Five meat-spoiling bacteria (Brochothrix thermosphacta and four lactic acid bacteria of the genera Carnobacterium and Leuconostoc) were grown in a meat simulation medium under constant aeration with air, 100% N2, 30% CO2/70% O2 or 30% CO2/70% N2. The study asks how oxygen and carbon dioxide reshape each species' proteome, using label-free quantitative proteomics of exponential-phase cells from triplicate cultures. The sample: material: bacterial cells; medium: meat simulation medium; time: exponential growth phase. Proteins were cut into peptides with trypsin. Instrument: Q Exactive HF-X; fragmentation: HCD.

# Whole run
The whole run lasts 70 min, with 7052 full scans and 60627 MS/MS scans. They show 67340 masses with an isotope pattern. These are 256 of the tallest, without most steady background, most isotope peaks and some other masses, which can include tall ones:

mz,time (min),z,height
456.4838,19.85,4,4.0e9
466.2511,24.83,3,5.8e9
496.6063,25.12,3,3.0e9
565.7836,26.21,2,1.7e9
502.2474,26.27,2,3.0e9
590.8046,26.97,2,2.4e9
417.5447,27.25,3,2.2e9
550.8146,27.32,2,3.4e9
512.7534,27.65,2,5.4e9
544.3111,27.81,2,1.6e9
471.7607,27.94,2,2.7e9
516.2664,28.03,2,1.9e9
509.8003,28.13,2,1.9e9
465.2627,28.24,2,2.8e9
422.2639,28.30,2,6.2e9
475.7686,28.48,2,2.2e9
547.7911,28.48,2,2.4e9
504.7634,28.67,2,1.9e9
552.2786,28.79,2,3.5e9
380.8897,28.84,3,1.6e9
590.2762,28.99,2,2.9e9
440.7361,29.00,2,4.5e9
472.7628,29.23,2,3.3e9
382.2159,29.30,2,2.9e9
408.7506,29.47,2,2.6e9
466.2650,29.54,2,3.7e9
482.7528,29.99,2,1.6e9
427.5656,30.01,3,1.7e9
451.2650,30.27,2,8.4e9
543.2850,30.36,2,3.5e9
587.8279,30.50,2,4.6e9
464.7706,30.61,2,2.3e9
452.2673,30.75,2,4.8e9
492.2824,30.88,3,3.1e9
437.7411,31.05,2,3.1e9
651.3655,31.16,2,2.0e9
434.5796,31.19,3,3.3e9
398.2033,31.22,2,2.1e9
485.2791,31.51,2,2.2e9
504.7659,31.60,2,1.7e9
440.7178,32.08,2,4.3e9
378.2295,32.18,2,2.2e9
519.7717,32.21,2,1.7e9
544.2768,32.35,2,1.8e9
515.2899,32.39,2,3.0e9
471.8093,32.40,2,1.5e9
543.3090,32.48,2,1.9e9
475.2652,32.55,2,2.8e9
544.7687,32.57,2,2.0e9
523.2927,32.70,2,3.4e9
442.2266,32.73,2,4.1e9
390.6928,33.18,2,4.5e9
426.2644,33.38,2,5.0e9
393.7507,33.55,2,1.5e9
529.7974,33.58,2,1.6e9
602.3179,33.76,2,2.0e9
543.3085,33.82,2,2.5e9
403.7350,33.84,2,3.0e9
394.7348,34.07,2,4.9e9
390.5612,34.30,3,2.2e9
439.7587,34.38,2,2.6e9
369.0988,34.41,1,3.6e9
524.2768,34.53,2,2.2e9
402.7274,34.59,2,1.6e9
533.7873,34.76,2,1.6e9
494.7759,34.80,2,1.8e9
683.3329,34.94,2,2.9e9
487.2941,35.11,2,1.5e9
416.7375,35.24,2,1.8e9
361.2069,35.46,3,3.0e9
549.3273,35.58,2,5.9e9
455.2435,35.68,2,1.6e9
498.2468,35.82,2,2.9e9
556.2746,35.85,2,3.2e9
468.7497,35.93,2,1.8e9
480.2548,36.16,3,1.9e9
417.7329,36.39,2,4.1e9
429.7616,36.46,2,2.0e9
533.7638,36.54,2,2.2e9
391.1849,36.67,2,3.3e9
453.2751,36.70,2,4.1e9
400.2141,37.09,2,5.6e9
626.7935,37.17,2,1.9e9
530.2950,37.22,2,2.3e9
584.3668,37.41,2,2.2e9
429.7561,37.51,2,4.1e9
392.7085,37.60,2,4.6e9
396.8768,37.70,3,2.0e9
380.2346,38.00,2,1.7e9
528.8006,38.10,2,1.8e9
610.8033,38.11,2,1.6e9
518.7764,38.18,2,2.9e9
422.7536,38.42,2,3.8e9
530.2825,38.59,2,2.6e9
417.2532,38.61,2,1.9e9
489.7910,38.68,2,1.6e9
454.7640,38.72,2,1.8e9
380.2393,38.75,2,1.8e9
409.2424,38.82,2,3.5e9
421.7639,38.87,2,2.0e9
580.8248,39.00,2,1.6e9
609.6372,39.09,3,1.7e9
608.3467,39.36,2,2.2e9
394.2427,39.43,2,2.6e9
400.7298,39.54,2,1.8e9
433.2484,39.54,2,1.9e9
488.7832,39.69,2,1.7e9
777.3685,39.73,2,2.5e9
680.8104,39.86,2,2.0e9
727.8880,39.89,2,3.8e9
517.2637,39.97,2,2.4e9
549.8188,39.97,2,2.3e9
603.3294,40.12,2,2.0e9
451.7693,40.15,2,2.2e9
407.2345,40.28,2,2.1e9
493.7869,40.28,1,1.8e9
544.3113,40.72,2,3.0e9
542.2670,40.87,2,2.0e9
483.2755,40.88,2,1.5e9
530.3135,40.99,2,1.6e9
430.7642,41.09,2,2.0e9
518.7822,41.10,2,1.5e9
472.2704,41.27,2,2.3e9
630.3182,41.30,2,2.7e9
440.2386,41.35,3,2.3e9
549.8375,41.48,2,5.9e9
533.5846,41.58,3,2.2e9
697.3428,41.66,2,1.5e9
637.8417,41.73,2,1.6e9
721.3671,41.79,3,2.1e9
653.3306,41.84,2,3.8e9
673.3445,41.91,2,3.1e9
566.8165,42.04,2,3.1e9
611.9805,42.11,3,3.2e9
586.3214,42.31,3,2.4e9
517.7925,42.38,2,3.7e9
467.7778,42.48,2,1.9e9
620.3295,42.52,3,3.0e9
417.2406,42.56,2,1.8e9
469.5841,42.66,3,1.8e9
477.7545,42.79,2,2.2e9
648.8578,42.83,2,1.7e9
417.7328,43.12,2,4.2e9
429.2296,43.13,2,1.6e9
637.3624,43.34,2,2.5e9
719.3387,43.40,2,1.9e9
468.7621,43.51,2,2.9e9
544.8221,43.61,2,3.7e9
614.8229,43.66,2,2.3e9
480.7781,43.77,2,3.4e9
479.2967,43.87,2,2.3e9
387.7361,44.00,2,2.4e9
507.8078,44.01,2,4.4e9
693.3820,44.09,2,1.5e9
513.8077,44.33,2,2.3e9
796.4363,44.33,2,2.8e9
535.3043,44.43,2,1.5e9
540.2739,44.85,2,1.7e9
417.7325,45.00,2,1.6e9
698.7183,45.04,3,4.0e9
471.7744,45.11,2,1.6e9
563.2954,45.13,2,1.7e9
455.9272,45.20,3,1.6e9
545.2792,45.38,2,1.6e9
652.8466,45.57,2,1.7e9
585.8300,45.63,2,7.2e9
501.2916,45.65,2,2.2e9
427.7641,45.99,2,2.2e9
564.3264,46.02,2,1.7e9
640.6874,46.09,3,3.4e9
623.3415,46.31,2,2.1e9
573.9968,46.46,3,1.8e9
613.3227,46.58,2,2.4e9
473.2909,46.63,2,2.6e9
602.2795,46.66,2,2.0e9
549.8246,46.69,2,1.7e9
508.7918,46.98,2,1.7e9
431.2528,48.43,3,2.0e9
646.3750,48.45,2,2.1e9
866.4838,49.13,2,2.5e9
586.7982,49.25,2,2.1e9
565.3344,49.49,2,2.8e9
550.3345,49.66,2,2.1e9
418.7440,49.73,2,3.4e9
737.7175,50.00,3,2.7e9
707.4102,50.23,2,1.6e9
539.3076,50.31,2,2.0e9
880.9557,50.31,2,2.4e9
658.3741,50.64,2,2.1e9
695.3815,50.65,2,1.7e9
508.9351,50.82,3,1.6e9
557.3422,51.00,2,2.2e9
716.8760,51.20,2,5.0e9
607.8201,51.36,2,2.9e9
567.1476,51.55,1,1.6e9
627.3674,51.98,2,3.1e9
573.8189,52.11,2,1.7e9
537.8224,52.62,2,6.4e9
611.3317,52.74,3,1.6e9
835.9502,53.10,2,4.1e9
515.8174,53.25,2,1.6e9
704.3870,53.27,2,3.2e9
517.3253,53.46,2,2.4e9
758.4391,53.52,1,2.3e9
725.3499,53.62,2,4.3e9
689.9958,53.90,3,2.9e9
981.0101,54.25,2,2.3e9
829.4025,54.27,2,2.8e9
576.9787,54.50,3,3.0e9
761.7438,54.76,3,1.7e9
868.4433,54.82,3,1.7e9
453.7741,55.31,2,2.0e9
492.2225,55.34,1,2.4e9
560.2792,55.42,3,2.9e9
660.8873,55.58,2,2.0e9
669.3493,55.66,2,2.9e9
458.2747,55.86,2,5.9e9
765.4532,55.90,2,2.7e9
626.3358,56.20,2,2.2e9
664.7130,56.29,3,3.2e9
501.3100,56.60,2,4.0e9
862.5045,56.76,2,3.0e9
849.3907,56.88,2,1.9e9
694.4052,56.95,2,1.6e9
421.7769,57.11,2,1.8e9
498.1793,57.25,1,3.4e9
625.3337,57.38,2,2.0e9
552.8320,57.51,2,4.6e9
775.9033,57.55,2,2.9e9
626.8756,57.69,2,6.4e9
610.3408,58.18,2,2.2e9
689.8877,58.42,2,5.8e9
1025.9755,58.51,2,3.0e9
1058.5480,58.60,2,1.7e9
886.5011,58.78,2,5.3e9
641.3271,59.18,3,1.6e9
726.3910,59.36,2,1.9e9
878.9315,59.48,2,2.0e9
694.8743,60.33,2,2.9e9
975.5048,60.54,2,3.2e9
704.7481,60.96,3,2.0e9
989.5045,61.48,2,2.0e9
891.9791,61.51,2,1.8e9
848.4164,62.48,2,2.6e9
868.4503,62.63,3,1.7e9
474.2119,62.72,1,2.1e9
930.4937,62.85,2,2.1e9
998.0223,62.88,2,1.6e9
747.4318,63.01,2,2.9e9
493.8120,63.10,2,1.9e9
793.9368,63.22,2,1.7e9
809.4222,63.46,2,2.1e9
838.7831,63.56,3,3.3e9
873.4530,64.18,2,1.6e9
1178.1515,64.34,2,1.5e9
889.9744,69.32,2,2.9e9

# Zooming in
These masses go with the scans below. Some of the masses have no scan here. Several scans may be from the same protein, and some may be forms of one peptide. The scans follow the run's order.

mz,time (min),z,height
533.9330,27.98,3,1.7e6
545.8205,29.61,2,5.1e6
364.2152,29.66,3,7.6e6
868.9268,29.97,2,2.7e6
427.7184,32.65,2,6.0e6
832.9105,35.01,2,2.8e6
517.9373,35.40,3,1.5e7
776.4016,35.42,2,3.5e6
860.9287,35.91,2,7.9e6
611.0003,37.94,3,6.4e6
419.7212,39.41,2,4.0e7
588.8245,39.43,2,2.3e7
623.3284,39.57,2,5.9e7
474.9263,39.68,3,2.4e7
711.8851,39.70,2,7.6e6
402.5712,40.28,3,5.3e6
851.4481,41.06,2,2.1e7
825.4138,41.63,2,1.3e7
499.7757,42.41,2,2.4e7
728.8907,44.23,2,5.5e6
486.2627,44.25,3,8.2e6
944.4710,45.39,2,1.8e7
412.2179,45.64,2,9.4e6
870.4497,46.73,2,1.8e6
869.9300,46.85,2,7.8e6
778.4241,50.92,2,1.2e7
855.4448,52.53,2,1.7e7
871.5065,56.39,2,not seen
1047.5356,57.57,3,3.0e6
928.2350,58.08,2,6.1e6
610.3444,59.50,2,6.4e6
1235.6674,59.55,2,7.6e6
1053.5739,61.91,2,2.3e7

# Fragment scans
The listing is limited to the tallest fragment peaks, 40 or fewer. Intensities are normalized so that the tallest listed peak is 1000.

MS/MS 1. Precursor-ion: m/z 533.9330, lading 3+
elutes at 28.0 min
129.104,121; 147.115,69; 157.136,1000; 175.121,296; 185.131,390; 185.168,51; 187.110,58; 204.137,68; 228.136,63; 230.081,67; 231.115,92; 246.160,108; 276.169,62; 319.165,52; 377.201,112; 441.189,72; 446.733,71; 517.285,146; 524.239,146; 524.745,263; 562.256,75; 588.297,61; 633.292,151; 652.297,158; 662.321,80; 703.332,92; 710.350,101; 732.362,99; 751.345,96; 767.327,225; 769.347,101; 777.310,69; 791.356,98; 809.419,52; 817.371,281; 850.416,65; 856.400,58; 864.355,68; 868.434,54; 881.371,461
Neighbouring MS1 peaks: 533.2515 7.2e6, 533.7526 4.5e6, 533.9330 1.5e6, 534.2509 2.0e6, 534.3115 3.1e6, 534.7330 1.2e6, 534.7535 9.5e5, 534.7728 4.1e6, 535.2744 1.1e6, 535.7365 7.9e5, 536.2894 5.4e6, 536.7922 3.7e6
Interpreted peaks: no ion series assigned
Best candidate: not identified

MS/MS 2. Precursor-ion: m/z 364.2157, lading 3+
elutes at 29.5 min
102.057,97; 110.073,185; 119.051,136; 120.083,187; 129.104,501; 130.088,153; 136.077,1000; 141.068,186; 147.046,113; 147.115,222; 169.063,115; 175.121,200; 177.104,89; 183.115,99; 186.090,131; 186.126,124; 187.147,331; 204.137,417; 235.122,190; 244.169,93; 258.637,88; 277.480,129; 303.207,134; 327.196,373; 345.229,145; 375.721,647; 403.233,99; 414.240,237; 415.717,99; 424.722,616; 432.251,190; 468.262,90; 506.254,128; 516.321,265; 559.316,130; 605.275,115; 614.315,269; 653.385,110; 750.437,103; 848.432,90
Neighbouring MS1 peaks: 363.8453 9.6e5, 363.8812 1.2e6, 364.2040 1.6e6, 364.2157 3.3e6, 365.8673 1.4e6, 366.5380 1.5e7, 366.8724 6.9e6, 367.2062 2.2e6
Interpreted peaks:
147.115  y1
204.137  y2
303.207  y3
432.251  y4
559.316  b5
129.104  y1-H2O
130.088  y1-NH3
186.126  y2-H2O
414.240  y4-H2O
187.147  a2
102.057  imm. E
Best candidate: TIKDTVEVGK isolated at M+1 (99%)

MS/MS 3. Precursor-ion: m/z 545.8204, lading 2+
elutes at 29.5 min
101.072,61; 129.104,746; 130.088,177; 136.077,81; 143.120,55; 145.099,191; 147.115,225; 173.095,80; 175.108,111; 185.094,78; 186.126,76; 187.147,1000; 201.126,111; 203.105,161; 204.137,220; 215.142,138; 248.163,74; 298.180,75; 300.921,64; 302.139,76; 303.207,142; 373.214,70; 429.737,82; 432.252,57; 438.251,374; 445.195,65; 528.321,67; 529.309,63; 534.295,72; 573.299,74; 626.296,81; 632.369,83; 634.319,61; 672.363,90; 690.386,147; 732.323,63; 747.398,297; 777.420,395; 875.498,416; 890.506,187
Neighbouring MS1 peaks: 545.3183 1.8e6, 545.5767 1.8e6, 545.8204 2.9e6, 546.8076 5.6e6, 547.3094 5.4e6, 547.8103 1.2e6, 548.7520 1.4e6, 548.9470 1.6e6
Interpreted peaks:
147.115  y1
204.137  y2
303.207  y3
432.252  y4
632.369  y6
747.398  y7
875.498  y8
438.251  y8(2+)
215.142  b2
129.104  y1-H2O
130.088  y1-NH3
186.126  y2-H2O
429.737  y8-NH3(2+)
187.147  a2
201.126  internal TV
Best candidate: TIKDTVEVGK isolated at M+1 (99%)

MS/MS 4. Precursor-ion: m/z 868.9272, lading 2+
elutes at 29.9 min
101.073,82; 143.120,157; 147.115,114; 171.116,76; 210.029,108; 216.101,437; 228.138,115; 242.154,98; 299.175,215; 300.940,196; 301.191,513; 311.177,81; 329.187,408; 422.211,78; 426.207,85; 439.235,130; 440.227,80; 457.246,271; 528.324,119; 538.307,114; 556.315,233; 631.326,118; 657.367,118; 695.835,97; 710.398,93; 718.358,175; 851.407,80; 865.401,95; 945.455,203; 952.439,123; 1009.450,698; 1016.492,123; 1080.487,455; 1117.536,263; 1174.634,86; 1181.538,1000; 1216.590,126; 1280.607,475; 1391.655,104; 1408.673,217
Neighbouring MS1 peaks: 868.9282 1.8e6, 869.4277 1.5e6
Interpreted peaks:
147.115  y1
631.326  y6
718.358  y7
865.401  y8
1009.450  y10
1080.487  y11
1181.538  y12
1280.607  y13
1408.673  y14
216.101  b3
329.187  b4
457.246  b5
556.315  b6
657.367  b7
945.455  y10-CH4SO
1016.492  y11-CH4SO
1117.536  y12-CH4SO
695.835  y14-H2O(2+)
311.177  b4-H2O
439.235  b5-H2O
538.307  b6-H2O
710.398  b8-H2O
301.191  a4
528.324  a6
143.120  internal GI-CO
171.116  internal GI
228.138  internal QV
242.154  internal IQ
299.175  internal GIQ
101.073  imm. Q
Best candidate: SAGIQVTAGSM(ox)SGGNQQK (99%)

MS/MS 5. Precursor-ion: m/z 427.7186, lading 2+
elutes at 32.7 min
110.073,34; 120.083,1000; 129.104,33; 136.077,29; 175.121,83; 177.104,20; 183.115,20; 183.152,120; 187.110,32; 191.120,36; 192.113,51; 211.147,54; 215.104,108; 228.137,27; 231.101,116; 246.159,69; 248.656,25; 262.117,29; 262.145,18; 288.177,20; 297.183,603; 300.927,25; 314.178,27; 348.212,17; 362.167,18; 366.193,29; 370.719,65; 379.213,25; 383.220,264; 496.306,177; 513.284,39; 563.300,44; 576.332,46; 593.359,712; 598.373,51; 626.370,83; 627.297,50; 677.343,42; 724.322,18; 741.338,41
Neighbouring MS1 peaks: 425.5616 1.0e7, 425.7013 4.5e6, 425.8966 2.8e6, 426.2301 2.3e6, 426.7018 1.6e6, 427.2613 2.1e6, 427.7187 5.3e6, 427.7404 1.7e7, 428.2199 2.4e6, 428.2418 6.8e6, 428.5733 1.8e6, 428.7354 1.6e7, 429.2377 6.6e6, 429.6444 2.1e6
Interpreted peaks:
175.121  y1
379.213  y3
627.297  y5
741.338  y6
228.137  b2
563.300  y5-CH4SO
677.343  y6-CH4SO
724.322  y6-NH3
362.167  y6-H2O(2+)
120.083  imm. F
Best candidate: INTM(ox)FGR (98%)

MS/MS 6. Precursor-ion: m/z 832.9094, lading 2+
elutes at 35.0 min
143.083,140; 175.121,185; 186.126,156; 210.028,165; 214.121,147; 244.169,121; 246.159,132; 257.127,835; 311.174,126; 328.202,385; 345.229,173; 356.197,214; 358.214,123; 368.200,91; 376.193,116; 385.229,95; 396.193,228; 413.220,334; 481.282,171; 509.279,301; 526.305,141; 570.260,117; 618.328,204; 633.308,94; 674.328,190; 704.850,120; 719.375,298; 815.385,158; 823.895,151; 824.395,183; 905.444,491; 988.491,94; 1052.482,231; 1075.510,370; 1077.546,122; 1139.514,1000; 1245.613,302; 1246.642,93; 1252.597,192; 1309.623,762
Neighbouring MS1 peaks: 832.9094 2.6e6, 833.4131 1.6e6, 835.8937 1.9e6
Interpreted peaks:
175.121  y1
246.159  y2
345.229  y3
618.328  y6
719.375  y7
905.444  y9
1052.482  y10
1139.514  y11
570.260  y11(2+)
1252.597  y12
1309.623  y13
704.850  y14(2+)
143.083  b2
257.127  b3
356.197  b4
413.220  b5
526.305  b6
328.202  y3-NH3
1075.510  y11-CH4SO
396.193  b5-NH3
509.279  b6-NH3
824.395  precursor-NH3(2+)
186.126  internal NV-CO
214.121  internal NV
Best candidate: AANVGISM(ox)GETGTDVAR (99%)

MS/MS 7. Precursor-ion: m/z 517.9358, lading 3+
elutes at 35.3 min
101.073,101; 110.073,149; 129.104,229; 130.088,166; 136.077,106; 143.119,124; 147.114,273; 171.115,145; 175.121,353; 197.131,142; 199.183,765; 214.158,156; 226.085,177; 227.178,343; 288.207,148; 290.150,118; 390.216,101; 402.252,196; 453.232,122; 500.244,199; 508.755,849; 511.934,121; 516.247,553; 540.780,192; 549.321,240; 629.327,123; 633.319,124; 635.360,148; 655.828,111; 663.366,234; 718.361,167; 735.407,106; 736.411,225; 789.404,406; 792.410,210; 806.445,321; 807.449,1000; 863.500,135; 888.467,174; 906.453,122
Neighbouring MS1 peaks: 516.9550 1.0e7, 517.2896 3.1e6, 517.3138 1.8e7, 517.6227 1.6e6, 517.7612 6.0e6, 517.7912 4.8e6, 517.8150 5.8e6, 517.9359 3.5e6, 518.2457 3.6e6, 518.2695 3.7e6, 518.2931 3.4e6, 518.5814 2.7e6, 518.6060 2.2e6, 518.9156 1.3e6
Interpreted peaks:
175.121  y1
290.150  y2
516.247  y4
629.327  y5
540.780  y10(2+)
655.828  y12(2+)
453.232  b9-H2O(2+)
101.073  a1
214.158  a2
511.934  precursor-H2O(3+)
110.073  imm. H
Best candidate: QITETGVGHIPEDR (90%)
Apparently also in the isolation window: QNENFNLR [z=2] - y2 288.207, y3 402.252, y4 549.321, y5 663.366, y6 792.410, y7 906.453

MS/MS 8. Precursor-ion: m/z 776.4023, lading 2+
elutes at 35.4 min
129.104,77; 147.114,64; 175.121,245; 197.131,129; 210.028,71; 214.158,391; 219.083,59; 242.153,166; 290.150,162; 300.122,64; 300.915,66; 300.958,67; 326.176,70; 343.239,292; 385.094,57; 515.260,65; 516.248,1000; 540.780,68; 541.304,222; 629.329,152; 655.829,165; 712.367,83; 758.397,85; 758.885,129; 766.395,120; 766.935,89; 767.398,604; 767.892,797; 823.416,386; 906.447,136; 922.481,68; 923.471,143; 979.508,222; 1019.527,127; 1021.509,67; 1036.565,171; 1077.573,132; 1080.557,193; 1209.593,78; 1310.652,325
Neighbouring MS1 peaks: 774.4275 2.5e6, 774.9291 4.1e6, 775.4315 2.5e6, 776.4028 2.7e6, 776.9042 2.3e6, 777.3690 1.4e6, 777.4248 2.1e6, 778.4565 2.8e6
Same neutral mass as scan 7, in a different charge state and at about the same time. Shared peaks include scan 7's y1, y2, y4, y5, y10(2+) and y12(2+).
Interpreted peaks:
175.121  y1
290.150  y2
516.248  y4
629.329  y5
766.395  y6
823.416  y7
922.481  y8
979.508  y9
1080.557  y10
540.780  y10(2+)
1209.593  y11
1310.652  y12
655.829  y12(2+)
712.367  y13(2+)
242.153  b2
923.471  b9
1036.565  b10
326.176  b3-NH3
906.447  b9-NH3
1019.527  b10-NH3
214.158  a2
767.398  precursor-H2O(2+)
767.892  precursor-NH3(2+)
Best candidate: QITETGVGHIPEDR (99%)

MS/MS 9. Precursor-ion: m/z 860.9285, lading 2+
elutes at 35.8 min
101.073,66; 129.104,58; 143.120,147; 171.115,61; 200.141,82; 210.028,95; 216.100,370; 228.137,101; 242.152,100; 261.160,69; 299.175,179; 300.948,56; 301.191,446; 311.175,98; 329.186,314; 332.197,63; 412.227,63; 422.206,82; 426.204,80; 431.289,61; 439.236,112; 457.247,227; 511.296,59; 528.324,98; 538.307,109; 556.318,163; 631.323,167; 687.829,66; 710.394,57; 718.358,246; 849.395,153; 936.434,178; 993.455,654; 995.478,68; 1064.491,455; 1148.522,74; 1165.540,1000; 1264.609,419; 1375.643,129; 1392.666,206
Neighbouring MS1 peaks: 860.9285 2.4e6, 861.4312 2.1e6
Compared with scan 4, the neutral mass is about 16.00 Da lighter. The peaks in common include scan 4's b3, b4, b5, b6, y6 and y7. Moved by the same mass: that scan's y8 to 849.395, y10 to 993.455, y11 to 1064.491, y12 to 1165.540, y13 to 1264.609.
Interpreted peaks:
631.323  y6
718.358  y7
849.395  y8
936.434  y9
993.455  y10
1064.491  y11
1165.540  y12
1264.609  y13
1392.666  y14
216.100  b3
329.186  b4
457.247  b5
556.318  b6
129.104  y1-H2O
1148.522  y12-NH3
1375.643  y14-NH3
687.829  y14-H2O(2+)
311.175  b4-H2O
439.236  b5-H2O
538.307  b6-H2O
710.394  b8-H2O
301.191  a4
528.324  a6
143.120  internal GI-CO
171.115  internal GI
200.141  internal QV-CO
228.137  internal QV
242.152  internal IQ
299.175  internal GIQ
101.073  imm. Q
Best candidate: SAGIQVTAGSMSGGNQQK (99%)

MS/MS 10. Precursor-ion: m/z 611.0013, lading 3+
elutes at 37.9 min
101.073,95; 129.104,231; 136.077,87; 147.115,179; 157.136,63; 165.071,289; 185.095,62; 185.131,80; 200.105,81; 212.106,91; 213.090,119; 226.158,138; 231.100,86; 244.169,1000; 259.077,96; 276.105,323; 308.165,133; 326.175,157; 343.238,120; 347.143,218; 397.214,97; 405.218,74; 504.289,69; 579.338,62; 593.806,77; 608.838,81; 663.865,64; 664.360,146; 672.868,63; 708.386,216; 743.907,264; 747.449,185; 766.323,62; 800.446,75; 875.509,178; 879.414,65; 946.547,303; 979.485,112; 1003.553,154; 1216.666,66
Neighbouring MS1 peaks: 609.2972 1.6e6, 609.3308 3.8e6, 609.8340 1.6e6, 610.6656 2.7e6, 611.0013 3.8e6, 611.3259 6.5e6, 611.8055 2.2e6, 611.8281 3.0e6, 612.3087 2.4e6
Interpreted peaks:
147.115  y1
1003.553  y9
1216.666  y11
608.838  y11(2+)
672.868  y12(2+)
708.386  y13(2+)
743.907  y14(2+)
800.446  y15(2+)
231.100  b2
129.104  y1-H2O
663.865  y12-H2O(2+)
664.360  y12-NH3(2+)
213.090  b2-H2O
326.175  b3-H2O
397.214  b4-H2O
101.073  imm. Q
Best candidate: ETIAAQNVDVQEGLSKK isolated at M+1 (90%)

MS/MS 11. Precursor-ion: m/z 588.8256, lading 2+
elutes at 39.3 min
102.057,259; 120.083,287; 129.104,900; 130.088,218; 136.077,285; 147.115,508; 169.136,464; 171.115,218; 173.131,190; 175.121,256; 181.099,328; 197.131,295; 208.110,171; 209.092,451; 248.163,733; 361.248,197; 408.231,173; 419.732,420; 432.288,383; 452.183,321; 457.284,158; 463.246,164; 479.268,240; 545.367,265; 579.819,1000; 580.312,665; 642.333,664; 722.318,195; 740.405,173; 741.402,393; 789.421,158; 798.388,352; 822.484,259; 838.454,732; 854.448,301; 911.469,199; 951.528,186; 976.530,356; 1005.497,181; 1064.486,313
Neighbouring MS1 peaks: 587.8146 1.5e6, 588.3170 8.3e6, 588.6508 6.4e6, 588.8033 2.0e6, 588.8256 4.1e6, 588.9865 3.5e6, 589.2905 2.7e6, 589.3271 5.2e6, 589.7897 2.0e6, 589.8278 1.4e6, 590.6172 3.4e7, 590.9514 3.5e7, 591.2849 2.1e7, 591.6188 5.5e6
Interpreted peaks:
147.115  y1
248.163  y2
361.248  y3
432.288  y4
545.367  y5
822.484  y8
951.528  y9
129.104  y1-H2O
130.088  y1-NH3
208.110  b2-H2O
209.092  b2-NH3
452.183  b5-NH3
798.388  b8-H2O
911.469  b9-H2O
579.819  precursor-H2O(2+)
580.312  precursor-NH3(2+)
102.057  imm. E
136.077  imm. Y
Best candidate: QPEGGYIAITK (99%)

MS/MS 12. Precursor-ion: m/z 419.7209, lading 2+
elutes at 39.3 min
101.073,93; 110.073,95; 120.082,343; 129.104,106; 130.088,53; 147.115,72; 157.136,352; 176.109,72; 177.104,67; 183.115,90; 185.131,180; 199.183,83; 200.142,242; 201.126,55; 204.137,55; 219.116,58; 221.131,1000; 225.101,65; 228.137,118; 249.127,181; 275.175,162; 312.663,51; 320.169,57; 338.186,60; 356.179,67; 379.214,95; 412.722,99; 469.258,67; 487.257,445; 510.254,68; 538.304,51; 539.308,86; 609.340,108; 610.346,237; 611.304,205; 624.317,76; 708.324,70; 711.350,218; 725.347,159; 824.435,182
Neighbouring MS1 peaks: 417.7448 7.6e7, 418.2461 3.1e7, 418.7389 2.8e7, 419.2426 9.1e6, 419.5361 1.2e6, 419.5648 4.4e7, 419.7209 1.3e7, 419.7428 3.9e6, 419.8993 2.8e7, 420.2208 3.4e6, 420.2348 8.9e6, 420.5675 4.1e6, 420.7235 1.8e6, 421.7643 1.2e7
Compared with scan 5, the neutral mass is about 16.00 Da lighter. Shared peaks include scan 5's b2 and y3. Shifted by that mass: scan 5's y5 to 611.304, y6 to 725.347.
Interpreted peaks:
379.214  y3
510.254  y4
611.304  y5
725.347  y6
228.137  b2
708.324  y6-NH3
200.142  a2
120.082  imm. F
Best candidate: INTMFGR (99%)
Apparently also in the isolation window: TFAIISHPDAGK [z=3] - y1 147.115, y2 204.137, b2 249.127, y3 275.175, y5 487.257, y6 624.317, y7 711.350, y8 824.435

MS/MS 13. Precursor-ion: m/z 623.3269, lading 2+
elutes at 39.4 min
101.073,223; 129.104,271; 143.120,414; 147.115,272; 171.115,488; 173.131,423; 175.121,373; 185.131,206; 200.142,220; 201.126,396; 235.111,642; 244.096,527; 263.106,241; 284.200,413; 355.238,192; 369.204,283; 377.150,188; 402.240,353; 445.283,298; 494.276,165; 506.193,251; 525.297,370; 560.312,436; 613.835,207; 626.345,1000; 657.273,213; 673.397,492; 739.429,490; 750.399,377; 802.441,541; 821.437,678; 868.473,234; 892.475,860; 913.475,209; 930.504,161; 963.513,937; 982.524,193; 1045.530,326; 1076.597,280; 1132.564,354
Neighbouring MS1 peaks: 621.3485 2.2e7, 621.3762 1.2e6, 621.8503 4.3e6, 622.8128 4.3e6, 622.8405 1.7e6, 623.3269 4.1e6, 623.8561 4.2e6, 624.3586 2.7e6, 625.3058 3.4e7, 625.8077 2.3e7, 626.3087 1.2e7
Interpreted peaks:
147.115  y1
445.283  y4
560.312  y5
673.397  y6
802.441  y7
930.504  y8
1045.530  y9
1132.564  y10
201.126  b2
129.104  y1-H2O
913.475  y8-NH3
173.131  a2
101.073  imm. Q
Best candidate: LSDQELDANIK (99%)
Apparently also in the isolation window: AVIAAAQQYGVR [z=2] - b2 171.115, y1 175.121, b3 284.200, b4 355.238, y4 494.276, y6 750.399, y7 821.437, y8 892.475, y9 963.513, y10 1076.597

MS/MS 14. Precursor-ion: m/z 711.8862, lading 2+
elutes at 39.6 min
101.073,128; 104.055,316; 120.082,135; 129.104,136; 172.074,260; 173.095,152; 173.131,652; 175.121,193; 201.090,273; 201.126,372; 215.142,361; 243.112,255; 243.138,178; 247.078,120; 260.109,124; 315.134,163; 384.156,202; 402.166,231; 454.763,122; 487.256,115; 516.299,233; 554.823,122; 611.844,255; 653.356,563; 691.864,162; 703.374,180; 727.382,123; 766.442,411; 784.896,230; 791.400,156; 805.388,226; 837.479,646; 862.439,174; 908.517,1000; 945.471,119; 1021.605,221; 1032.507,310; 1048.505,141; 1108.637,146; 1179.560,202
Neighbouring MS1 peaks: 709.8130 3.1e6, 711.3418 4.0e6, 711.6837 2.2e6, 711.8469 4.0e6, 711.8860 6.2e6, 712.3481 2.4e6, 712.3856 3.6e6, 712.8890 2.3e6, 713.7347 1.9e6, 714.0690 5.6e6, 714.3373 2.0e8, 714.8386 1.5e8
Interpreted peaks:
175.121  y1
516.299  y4
653.356  y5
766.442  y6
837.479  y7
908.517  y8
454.763  y8(2+)
1021.605  y9
1108.637  y10
554.823  y10(2+)
611.844  y11(2+)
201.090  b2
315.134  b3
402.166  b4
384.156  b4-H2O
173.095  a2
703.374  precursor-NH3(2+)
173.131  internal SL-CO
201.126  internal SL
Best candidate: AENSLAALHNLNR (99%)

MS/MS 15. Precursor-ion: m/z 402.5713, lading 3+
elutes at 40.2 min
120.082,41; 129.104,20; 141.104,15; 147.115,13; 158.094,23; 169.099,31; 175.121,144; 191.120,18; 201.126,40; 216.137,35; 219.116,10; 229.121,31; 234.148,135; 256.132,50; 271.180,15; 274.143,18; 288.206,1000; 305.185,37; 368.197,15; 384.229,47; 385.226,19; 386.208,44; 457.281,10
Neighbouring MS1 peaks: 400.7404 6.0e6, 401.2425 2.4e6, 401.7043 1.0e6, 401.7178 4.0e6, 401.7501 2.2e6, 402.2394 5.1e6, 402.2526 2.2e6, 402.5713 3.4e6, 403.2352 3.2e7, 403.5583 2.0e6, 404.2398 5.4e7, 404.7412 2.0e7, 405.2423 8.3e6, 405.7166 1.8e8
Interpreted peaks:
175.121  y1
457.281  b4
158.094  y1-NH3
385.226  y4-NH3
120.082  imm. F
Best candidate: KTNLFAQGLGR isolated at M+1 (40%); or something else (60%)

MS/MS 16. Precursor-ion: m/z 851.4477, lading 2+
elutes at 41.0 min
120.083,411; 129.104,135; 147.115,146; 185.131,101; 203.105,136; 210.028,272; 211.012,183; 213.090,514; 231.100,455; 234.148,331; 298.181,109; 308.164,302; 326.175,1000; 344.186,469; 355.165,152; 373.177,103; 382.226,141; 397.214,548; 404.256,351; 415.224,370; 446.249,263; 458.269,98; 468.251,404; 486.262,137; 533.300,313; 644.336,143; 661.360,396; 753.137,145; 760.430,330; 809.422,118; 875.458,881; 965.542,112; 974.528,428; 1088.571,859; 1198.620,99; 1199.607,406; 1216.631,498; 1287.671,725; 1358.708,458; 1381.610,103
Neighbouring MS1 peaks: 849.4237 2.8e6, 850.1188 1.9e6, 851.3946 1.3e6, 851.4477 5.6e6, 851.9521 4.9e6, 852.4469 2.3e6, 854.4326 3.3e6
Interpreted peaks:
147.115  y1
234.148  y2
404.256  y4
533.300  y5
661.360  y6
760.430  y7
875.458  y8
974.528  y9
1088.571  y10
1216.631  y11
1287.671  y12
644.336  y12(2+)
1358.708  y13
231.100  b2
344.186  b3
415.224  b4
486.262  b5
129.104  y1-H2O
1198.620  y11-H2O
1199.607  y11-NH3
213.090  b2-H2O
326.175  b3-H2O
397.214  b4-H2O
468.251  b5-H2O
809.422  b8-H2O
203.105  a2
458.269  a5
185.131  internal IA
Best candidate: ETIAAQNVDVQEGLSK (99%)

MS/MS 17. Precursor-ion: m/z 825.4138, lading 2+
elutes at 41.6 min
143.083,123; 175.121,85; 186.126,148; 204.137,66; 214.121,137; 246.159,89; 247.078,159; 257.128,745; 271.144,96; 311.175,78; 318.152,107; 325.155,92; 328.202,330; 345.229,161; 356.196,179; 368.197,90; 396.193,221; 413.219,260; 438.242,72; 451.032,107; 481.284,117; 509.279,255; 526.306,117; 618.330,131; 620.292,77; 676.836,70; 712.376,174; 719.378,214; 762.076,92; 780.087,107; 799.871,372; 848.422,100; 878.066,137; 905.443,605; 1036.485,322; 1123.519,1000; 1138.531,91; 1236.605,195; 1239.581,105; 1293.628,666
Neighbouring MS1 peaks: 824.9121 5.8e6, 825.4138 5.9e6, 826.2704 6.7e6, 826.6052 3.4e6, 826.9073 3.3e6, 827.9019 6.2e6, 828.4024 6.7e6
Interpreted peaks:
175.121  y1
246.159  y2
345.229  y3
618.330  y6
719.378  y7
848.422  y8
905.443  y9
1036.485  y10
1123.519  y11
1236.605  y12
1293.628  y13
143.083  b2
257.128  b3
356.196  b4
413.219  b5
526.306  b6
328.202  y3-NH3
396.193  b5-NH3
509.279  b6-NH3
186.126  internal NV-CO
214.121  internal NV
271.144  internal NVG
Best candidate: AANVGISMGETGTDVAR isolated at M+1 (99%)

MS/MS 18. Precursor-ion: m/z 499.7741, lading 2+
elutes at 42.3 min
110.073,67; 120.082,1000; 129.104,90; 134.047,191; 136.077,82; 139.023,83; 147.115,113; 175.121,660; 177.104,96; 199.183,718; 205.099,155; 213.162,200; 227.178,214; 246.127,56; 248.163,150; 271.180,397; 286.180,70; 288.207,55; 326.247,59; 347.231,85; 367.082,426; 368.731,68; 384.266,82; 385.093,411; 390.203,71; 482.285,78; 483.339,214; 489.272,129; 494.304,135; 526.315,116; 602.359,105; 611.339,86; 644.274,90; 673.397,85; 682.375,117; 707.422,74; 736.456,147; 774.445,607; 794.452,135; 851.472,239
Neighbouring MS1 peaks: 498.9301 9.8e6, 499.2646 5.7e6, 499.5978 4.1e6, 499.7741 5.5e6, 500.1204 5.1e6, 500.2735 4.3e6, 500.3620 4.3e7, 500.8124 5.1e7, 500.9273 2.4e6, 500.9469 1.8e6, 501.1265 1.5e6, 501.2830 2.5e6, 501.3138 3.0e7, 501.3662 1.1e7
Interpreted peaks:
147.115  y1
248.163  y2
347.231  y3
494.304  y4
707.422  y6
794.452  y7
851.472  y8
205.099  b2
129.104  y1-H2O
177.104  a2
120.082  imm. F
Best candidate: FGSNVFVTK (99%)

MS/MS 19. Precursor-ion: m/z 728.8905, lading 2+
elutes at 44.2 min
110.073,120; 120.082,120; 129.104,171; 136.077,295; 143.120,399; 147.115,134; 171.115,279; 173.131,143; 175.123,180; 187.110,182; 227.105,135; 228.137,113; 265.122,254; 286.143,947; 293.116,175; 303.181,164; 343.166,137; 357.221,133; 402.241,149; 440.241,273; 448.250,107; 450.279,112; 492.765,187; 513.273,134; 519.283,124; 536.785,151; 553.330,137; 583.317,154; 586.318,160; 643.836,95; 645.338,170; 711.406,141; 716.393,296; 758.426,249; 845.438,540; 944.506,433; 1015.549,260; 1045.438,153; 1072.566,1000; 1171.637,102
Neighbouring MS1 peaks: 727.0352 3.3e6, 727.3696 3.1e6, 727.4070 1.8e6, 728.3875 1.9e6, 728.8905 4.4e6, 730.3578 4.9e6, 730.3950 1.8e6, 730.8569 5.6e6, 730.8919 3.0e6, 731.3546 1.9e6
Interpreted peaks:
175.123  y1
303.181  y2
440.241  y3
553.330  y4
716.393  y5
845.438  y6
944.506  y7
1015.549  y8
1072.566  y9
536.785  y9(2+)
1171.637  y10
586.318  y10(2+)
643.836  y11(2+)
171.115  b2
286.143  b3
513.273  b6
143.120  a2
228.137  internal VGA
265.122  internal EY-CO
293.116  internal EY
343.166  internal DVGA
110.073  imm. H
136.077  imm. Y
Best candidate: GLDVGAVEYIHQR (99%)

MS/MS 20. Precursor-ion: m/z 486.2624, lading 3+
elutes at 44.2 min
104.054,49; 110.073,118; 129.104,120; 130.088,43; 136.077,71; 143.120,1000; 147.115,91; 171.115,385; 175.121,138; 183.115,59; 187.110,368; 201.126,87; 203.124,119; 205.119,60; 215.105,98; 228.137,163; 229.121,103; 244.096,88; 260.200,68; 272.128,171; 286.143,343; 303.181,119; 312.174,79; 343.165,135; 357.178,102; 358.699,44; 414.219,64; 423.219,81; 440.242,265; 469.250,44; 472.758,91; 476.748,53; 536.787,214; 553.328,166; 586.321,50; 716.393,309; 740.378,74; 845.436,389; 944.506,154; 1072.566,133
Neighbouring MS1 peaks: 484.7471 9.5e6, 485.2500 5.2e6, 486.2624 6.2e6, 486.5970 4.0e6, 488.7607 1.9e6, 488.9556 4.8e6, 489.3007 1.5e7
Same neutral mass as scan 19, at another charge and at about the same time. The peaks in common include scan 19's y3, y4, y5, y6, y7, y9, y9(2+) and y10(2+).
Interpreted peaks:
175.121  y1
303.181  y2
440.242  y3
553.328  y4
716.393  y5
358.699  y5(2+)
845.436  y6
423.219  y6(2+)
944.506  y7
472.758  y7(2+)
1072.566  y9
536.787  y9(2+)
586.321  y10(2+)
171.115  b2
286.143  b3
414.219  y6-H2O(2+)
143.120  a2
187.110  internal DV-CO
201.126  internal LD-CO
215.105  internal DV
228.137  internal VGA
229.121  internal LD
272.128  internal DVG
343.165  internal DVGA
357.178  internal GAVE
110.073  imm. H
136.077  imm. Y
Best candidate: GLDVGAVEYIHQR (99%)

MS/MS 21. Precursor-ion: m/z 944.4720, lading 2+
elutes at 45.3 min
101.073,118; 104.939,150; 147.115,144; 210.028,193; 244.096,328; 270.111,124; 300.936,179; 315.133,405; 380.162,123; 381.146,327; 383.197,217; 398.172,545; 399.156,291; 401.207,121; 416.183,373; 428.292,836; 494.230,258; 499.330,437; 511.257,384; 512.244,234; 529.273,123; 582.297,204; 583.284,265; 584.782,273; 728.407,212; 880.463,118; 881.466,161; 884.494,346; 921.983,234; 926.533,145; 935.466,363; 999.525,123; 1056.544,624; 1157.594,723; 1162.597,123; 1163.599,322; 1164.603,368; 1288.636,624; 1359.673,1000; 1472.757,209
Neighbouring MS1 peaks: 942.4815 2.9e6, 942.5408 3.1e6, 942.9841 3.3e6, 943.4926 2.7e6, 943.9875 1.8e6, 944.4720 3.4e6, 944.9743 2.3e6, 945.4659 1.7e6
Interpreted peaks:
147.115  y1
428.292  y4
499.330  y5
728.407  y7
884.494  y9
999.525  y10
1056.544  y11
1157.594  y12
1288.636  y13
1359.673  y14
1472.757  y15
244.096  b2
315.133  b3
416.183  b4
529.273  b5
398.172  b4-H2O
399.156  b4-NH3
511.257  b5-H2O
512.244  b5-NH3
582.297  b6-H2O
583.284  b6-NH3
101.073  a1
935.466  precursor-H2O(2+)
401.207  internal DATI
Best candidate: QDATIAMTGDGVNDAPALK (99%)

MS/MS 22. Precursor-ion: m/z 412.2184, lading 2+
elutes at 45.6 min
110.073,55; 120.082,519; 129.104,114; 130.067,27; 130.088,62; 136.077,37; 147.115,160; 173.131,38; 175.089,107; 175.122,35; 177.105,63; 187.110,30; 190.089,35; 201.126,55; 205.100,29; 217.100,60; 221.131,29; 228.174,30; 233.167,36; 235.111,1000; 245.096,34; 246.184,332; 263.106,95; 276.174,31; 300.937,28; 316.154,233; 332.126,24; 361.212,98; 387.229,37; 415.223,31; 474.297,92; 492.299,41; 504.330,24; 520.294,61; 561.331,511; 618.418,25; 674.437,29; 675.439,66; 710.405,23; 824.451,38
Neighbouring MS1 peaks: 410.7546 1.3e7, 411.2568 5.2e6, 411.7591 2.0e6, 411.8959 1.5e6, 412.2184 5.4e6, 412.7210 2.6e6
Interpreted peaks:
147.115  y1
246.184  y2
361.212  y3
474.297  y4
561.331  y5
263.106  b2
129.104  y1-H2O
130.088  y1-NH3
228.174  y2-H2O
245.096  b2-H2O
332.126  b3-H2O
235.111  a2
173.131  internal SL-CO
201.126  internal SL
316.154  internal SLD
415.223  internal SLDV
120.082  imm. F
Best candidate: DFSLDVK (99%)

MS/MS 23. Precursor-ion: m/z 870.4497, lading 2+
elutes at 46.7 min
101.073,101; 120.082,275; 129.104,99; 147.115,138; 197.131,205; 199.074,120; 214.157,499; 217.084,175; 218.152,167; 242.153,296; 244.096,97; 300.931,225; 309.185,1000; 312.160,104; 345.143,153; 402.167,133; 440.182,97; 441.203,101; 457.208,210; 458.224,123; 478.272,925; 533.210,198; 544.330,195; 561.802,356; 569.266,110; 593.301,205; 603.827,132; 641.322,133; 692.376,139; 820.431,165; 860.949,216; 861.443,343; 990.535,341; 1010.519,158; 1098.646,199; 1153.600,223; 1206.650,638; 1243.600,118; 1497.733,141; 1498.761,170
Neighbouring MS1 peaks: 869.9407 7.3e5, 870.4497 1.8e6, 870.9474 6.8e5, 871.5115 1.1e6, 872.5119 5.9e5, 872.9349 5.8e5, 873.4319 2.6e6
Interpreted peaks:
147.115  y1
218.152  y2
478.272  y4
593.301  y5
692.376  y6
820.431  y7
990.535  y9
1153.600  y10
1497.733  y13
242.153  b2
458.224  b4
129.104  y1-H2O
312.160  b3-NH3
441.203  b4-NH3
569.266  b5-NH3
1243.600  b11-H2O
101.073  a1
214.157  a2
860.949  precursor-H2O(2+)
861.443  precursor-NH3(2+)
199.074  internal SE-H2O
217.084  internal SE
345.143  internal SEQ
Best candidate: QLSEQYGLQVDPYAK isolated at M+1 (99%)

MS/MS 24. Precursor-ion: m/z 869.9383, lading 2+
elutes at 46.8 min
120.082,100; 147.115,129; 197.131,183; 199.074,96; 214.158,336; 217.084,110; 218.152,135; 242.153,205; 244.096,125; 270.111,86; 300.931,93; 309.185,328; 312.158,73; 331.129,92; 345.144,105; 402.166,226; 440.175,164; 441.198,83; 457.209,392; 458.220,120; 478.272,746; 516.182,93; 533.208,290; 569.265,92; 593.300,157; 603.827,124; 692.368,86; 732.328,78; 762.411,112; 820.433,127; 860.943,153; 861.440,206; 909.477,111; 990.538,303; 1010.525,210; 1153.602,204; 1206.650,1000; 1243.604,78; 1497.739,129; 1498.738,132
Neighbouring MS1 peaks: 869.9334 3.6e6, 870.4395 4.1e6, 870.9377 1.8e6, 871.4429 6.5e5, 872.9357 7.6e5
Interpreted peaks:
147.115  y1
218.152  y2
478.272  y4
593.300  y5
692.368  y6
820.433  y7
990.538  y9
1153.602  y10
1497.739  y13
242.153  b2
312.158  b3-NH3
569.265  b5-NH3
732.328  b6-NH3
1243.604  b11-H2O
214.158  a2
860.943  precursor-H2O(2+)
861.440  precursor-NH3(2+)
199.074  internal SE-H2O
217.084  internal SE
345.144  internal SEQ
1498.738  y13 M+1
Best candidate: QLSEQYGLQVDPYAK (90%)

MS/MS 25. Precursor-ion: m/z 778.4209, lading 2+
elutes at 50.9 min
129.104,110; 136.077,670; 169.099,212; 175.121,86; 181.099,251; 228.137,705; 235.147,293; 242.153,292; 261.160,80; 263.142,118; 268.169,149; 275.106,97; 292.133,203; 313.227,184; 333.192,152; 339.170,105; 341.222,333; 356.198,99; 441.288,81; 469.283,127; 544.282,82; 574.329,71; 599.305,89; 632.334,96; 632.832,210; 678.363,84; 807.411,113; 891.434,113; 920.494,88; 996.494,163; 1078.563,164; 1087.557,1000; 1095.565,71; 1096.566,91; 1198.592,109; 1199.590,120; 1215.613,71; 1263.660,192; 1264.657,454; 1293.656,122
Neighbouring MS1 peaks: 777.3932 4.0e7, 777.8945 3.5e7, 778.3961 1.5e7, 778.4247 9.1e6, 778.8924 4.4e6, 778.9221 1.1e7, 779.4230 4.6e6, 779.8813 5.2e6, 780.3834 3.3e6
Interpreted peaks:
261.160  y2
574.329  y5
891.434  y8
1087.557  y10
544.282  y10(2+)
1215.613  y11
228.137  b3
341.222  b4
469.283  b5
129.104  y1-H2O
1198.592  y11-NH3
599.305  y11-H2O(2+)
313.227  a4
441.288  a5
268.169  internal PVA
1199.590  y11-NH3 M+1
Best candidate: AGVLQPVAMDELANK (90%)
Apparently also in the isolation window: YVNTGTIEFLQDR [z=2] - y1 175.121, b2 263.142, y5 678.363, y6 807.411, y7 920.494, y9 1078.563, y11 1293.656

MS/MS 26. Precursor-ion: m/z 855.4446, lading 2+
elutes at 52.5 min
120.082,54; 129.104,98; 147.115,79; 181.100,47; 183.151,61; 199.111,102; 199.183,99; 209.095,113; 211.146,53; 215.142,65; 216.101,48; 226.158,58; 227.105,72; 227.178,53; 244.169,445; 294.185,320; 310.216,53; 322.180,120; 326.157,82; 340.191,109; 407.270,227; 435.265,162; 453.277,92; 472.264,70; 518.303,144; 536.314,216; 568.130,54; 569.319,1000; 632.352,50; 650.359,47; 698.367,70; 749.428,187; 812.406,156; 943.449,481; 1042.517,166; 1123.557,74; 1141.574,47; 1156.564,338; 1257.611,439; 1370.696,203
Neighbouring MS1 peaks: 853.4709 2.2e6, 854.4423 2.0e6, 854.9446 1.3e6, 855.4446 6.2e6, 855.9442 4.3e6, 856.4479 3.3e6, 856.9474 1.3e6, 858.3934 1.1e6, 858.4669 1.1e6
Interpreted peaks:
147.115  y1
244.169  y2
472.264  y4
569.319  y5
698.367  y6
812.406  y7
943.449  y8
1042.517  y9
1156.564  y10
1257.611  y11
1370.696  y12
227.105  b2
340.191  b3
453.277  b4
1141.574  b10
129.104  y1-H2O
226.158  y2-H2O
209.095  b2-H2O
322.180  b3-H2O
435.265  b4-H2O
536.314  b5-H2O
650.359  b6-H2O
749.428  b7-H2O
1123.557  b10-H2O
199.111  a2
183.151  internal PI-CO
199.183  internal IL-CO
211.146  internal PI
215.142  internal LT
216.101  internal TN
227.178  internal IL
326.157  internal PPM
Best candidate: EPILTNVMNEPPMPK (99%)

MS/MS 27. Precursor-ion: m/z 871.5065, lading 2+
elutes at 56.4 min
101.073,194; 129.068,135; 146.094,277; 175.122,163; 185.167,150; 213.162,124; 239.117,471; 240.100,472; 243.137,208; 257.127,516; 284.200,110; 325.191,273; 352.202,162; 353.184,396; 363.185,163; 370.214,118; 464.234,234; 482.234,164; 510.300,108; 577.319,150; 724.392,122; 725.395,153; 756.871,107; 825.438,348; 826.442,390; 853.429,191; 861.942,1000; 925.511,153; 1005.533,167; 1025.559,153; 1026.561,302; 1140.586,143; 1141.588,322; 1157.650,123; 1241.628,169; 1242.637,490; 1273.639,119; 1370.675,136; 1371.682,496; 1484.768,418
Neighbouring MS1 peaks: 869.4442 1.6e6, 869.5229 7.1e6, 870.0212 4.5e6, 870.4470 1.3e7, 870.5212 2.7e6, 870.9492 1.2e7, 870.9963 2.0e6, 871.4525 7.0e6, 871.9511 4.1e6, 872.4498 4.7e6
Interpreted peaks:
1005.533  y10
510.300  b5
Best candidate: LPAVEILGTTNVIASDK isolated at M+1 (50%); or something else (50%)

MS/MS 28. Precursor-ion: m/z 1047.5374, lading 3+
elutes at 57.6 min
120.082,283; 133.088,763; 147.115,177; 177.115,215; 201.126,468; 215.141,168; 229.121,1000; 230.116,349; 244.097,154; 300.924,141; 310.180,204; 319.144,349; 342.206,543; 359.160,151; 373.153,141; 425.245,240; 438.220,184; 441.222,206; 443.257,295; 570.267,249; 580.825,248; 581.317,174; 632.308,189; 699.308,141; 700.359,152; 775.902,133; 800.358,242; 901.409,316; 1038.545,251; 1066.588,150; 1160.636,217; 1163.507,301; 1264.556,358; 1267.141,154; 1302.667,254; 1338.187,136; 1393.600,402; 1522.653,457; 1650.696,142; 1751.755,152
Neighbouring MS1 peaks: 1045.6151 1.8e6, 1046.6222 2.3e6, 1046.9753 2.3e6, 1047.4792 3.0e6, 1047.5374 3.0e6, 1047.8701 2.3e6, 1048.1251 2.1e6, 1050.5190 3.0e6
Interpreted peaks:
147.115  y1
632.308  y7
1267.141  y24(2+)
1302.667  y25(2+)
1338.187  y26(2+)
319.144  b3
120.082  imm. F
Best candidate: FGNFAANDDINLQVQQGEIHALLGENGAGK (60%); or something else (40%)
Apparently also in the isolation window: DLLTQEETDFTTEEMYK [z=2] - b2 229.121, y2 310.180, b3 342.206, y3 441.222, b4 443.257, y4 570.267, y5 699.308, b6 700.359, y6 800.358, y7 901.409, y9 1163.507, y10 1264.556, y11 1393.600, y13 1650.696, y14 1751.755

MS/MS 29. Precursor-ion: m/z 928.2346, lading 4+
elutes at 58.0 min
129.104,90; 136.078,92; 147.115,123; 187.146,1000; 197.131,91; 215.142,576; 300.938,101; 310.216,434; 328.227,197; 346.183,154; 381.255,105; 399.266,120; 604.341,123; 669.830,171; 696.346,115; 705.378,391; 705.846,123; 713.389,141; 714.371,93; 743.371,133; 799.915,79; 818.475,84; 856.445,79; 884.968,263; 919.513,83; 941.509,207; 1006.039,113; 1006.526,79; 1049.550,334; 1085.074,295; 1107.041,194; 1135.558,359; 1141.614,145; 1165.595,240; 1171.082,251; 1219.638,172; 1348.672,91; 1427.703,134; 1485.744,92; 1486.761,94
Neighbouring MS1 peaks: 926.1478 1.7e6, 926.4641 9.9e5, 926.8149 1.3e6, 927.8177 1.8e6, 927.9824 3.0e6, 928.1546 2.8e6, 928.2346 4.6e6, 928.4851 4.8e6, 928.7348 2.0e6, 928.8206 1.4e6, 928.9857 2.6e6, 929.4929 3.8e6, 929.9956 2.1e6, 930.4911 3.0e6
Interpreted peaks:
147.115  y1
604.341  y6
705.378  y7
818.475  y8
919.513  y9
1219.638  y12
1348.672  y13
1485.744  y14
743.371  y14(2+)
799.915  y15(2+)
856.445  y16(2+)
884.968  y17(2+)
941.509  y18(2+)
1006.039  y19(2+)
1049.550  y20(2+)
1085.074  y21(2+)
1141.614  y22(2+)
1165.595  y34(3+)
215.142  b2
346.183  b3
1427.703  b14
129.104  y1-H2O
197.131  b2-H2O
669.830  b13-H2O(2+)
187.146  a2
Best candidate: TIMITGDHVETASAIASEIGILHEGDQTITGSELAK isolated at M+1 (99%)

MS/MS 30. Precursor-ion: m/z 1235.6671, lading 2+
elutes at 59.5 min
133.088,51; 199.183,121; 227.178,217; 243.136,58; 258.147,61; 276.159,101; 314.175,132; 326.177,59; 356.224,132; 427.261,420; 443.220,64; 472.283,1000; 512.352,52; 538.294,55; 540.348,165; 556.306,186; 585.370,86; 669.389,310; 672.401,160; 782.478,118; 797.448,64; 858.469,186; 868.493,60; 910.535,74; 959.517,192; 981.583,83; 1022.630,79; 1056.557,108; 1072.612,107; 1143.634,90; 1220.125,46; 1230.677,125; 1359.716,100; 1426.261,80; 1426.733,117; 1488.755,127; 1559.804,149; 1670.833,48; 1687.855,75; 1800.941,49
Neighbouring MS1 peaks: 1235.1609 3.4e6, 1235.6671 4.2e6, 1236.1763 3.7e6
Interpreted peaks:
276.159  y2
472.283  y4
585.370  y5
672.401  y6
858.469  y8
959.517  y9
1072.612  y10
1143.634  y11
1230.677  y12
1359.716  y13
1488.755  y14
1559.804  y15
1687.855  y16
1800.941  y17
227.178  b2
356.224  b3
427.261  b4
540.348  b5
669.389  b6
782.478  b7
910.535  b8
981.583  b9
258.147  y2-H2O
1670.833  y16-NH3
199.183  a2
512.352  a5
243.136  internal IE
314.175  internal IEA
326.177  internal PVE
443.220  internal EAIE
Best candidate: LIEAIELQAEESALTGESLPVEK isolated at M+1 (99%)

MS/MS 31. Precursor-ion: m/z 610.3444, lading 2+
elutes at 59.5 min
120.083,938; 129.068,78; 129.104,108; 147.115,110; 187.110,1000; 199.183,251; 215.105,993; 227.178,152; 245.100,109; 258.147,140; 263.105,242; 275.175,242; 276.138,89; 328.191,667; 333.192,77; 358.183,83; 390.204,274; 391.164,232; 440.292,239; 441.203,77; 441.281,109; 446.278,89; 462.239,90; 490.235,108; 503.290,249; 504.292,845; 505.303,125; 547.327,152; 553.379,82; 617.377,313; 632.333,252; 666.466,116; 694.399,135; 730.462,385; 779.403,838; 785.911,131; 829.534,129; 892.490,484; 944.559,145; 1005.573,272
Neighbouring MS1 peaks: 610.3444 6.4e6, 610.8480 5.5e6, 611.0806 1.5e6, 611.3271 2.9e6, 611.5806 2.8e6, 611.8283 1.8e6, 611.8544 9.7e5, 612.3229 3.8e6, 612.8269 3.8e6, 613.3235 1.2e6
Interpreted peaks:
147.115  y1
275.175  y2
390.204  y3
503.290  y4
632.333  y5
779.403  y6
892.490  y7
1005.573  y8
215.105  b2
328.191  b3
441.281  b4
129.104  y1-H2O
258.147  y2-NH3
187.110  a2
199.183  internal LL-CO
227.178  internal LL
120.083  imm. F
Best candidate: DVLLFELDQK (90%)

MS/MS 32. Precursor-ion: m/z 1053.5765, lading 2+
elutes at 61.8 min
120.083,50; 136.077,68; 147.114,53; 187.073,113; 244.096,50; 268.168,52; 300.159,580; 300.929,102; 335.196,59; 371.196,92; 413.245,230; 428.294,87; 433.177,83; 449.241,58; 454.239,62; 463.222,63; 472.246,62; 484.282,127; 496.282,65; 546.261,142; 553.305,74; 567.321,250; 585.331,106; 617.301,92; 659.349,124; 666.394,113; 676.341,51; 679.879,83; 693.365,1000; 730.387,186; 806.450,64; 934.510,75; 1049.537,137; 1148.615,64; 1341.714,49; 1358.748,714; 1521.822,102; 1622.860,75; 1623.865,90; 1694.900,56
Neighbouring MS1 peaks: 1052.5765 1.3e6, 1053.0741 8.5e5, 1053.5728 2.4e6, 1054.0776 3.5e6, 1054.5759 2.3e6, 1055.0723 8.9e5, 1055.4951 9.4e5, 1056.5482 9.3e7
Interpreted peaks:
147.114  y1
335.196  y3
449.241  y4
693.365  y6
806.450  y7
934.510  y8
1049.537  y9
1148.615  y10
1358.748  y12
679.879  y12(2+)
1521.822  y13
1622.860  y14
187.073  b2
300.159  b3
413.245  b4
484.282  b5
585.331  b6
676.341  y6-NH3
1341.714  y12-NH3
567.321  b6-H2O
730.387  b7-H2O
244.096  internal DQ
553.305  internal PLVDQ
666.394  internal PLVDQI
120.083  imm. F
136.077  imm. Y
1623.865  y14 M+1
Best candidate: DALLATYPLVDQIPFNSTK (99%)

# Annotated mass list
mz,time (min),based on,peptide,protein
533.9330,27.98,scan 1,unknown,-
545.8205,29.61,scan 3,TIKDTVEVGK isolated at M+1,ABC transporter ATP-binding protein (A0AB35FVX3)
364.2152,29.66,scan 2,TIKDTVEVGK isolated at M+1,ABC transporter ATP-binding protein (A0AB35FVX3)
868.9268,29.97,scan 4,SAGIQVTAGSM(ox)SGGNQQK,ABC transporter ATP-binding protein (A0AB35FVX3)
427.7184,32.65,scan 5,INTM(ox)FGR,Cation-translocating P-type ATPase (A0ABS7V5L3)
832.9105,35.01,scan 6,AANVGISM(ox)GETGTDVAR,Cation-translocating P-type ATPase (A0ABS7V5L3)
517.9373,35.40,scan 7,QITETGVGHIPEDR,ABC transporter ATP-binding protein (A0AB35FVX3)
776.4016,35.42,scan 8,QITETGVGHIPEDR,ABC transporter ATP-binding protein (A0AB35FVX3)
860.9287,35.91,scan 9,SAGIQVTAGSMSGGNQQK,ABC transporter ATP-binding protein (A0AB35FVX3)
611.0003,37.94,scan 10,ETIAAQNVDVQEGLSKK isolated at M+1,Cation-translocating P-type ATPase (A0ABS7V5L3)
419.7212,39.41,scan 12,INTMFGR,Cation-translocating P-type ATPase (A0ABS7V5L3)
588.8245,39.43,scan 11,QPEGGYIAITK,Cation-translocating P-type ATPase (A0ABS7V5L3)
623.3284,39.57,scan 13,LSDQELDANIK,Cation-translocating P-type ATPase (A0ABS7V5L3)
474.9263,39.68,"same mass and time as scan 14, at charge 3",AENSLAALHNLNR,Cation-translocating P-type ATPase (A0ABS7V5L3)
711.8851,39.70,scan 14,AENSLAALHNLNR,Cation-translocating P-type ATPase (A0ABS7V5L3)
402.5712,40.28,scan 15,KTNLFAQGLGR isolated at M+1 (only a guess),"Cation-translocating P-type ATPase (A0ABS7V5L3), if the peptide is right"
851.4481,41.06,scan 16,ETIAAQNVDVQEGLSK,Cation-translocating P-type ATPase (A0ABS7V5L3)
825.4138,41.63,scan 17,AANVGISMGETGTDVAR isolated at M+1,Cation-translocating P-type ATPase (A0ABS7V5L3)
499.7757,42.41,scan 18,FGSNVFVTK,Cation-translocating P-type ATPase (A0ABS7V5L3)
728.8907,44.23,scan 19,GLDVGAVEYIHQR,ABC transporter ATP-binding protein (A0AB35FVX3)
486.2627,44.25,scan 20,GLDVGAVEYIHQR,ABC transporter ATP-binding protein (A0AB35FVX3)
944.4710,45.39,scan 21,QDATIAMTGDGVNDAPALK,Cation-translocating P-type ATPase (A0ABS7V5L3)
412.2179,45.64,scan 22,DFSLDVK,ABC transporter ATP-binding protein (A0AB35FVX3)
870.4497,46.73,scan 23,QLSEQYGLQVDPYAK isolated at M+1,ABC transporter ATP-binding protein (A0AB35FVX3)
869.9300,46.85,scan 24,QLSEQYGLQVDPYAK,ABC transporter ATP-binding protein (A0AB35FVX3)
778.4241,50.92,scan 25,AGVLQPVAMDELANK,ABC transporter ATP-binding protein (A0AB35FVX3)
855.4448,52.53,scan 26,EPILTNVMNEPPMPK,Cation-translocating P-type ATPase (A0ABS7V5L3)
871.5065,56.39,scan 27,LPAVEILGTTNVIASDK isolated at M+1 (uncertain),"Cation-translocating P-type ATPase (A0ABS7V5L3), if the peptide is right"
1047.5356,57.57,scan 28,FGNFAANDDINLQVQQGEIHALLGENGAGK (uncertain),"ABC transporter ATP-binding protein (A0AB35FVX3), if the peptide is right"
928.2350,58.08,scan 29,TIMITGDHVETASAIASEIGILHEGDQTITGSELAK isolated at M+1,Cation-translocating P-type ATPase (A0ABS7V5L3)
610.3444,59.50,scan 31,DVLLFELDQK,adhE
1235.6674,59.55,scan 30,LIEAIELQAEESALTGESLPVEK isolated at M+1,Cation-translocating P-type ATPase (A0ABS7V5L3)
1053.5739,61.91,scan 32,DALLATYPLVDQIPFNSTK,Cation-translocating P-type ATPase (A0ABS7V5L3)

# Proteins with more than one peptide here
- Scans 2, 3, 4, 7, 8, 9, 19, 20, 22, 23, 24 and 25: 7 peptides of ABC transporter ATP-binding protein (KII88_00295, A0AB35FVX3). These scans cover residues 126-140, 248-257, 278-284, 331-344, 372-386, 395-412 and 434-446 of its 518 residues. Scan 28 may belong here too.
- Scans 5, 6, 10, 11, 12, 13, 14, 16, 17, 18, 21, 26, 29, 30 and 32: 13 peptides of Cation-translocating P-type ATPase (KIJ07_07455, A0ABS7V5L3). These scans cover residues 10-26, 35-43, 107-119, 158-180, 413-431, 440-450, 471-477, 536-582, 605-640 and 722-736 of its 879 residues. Scans 15 and 27 may belong here too.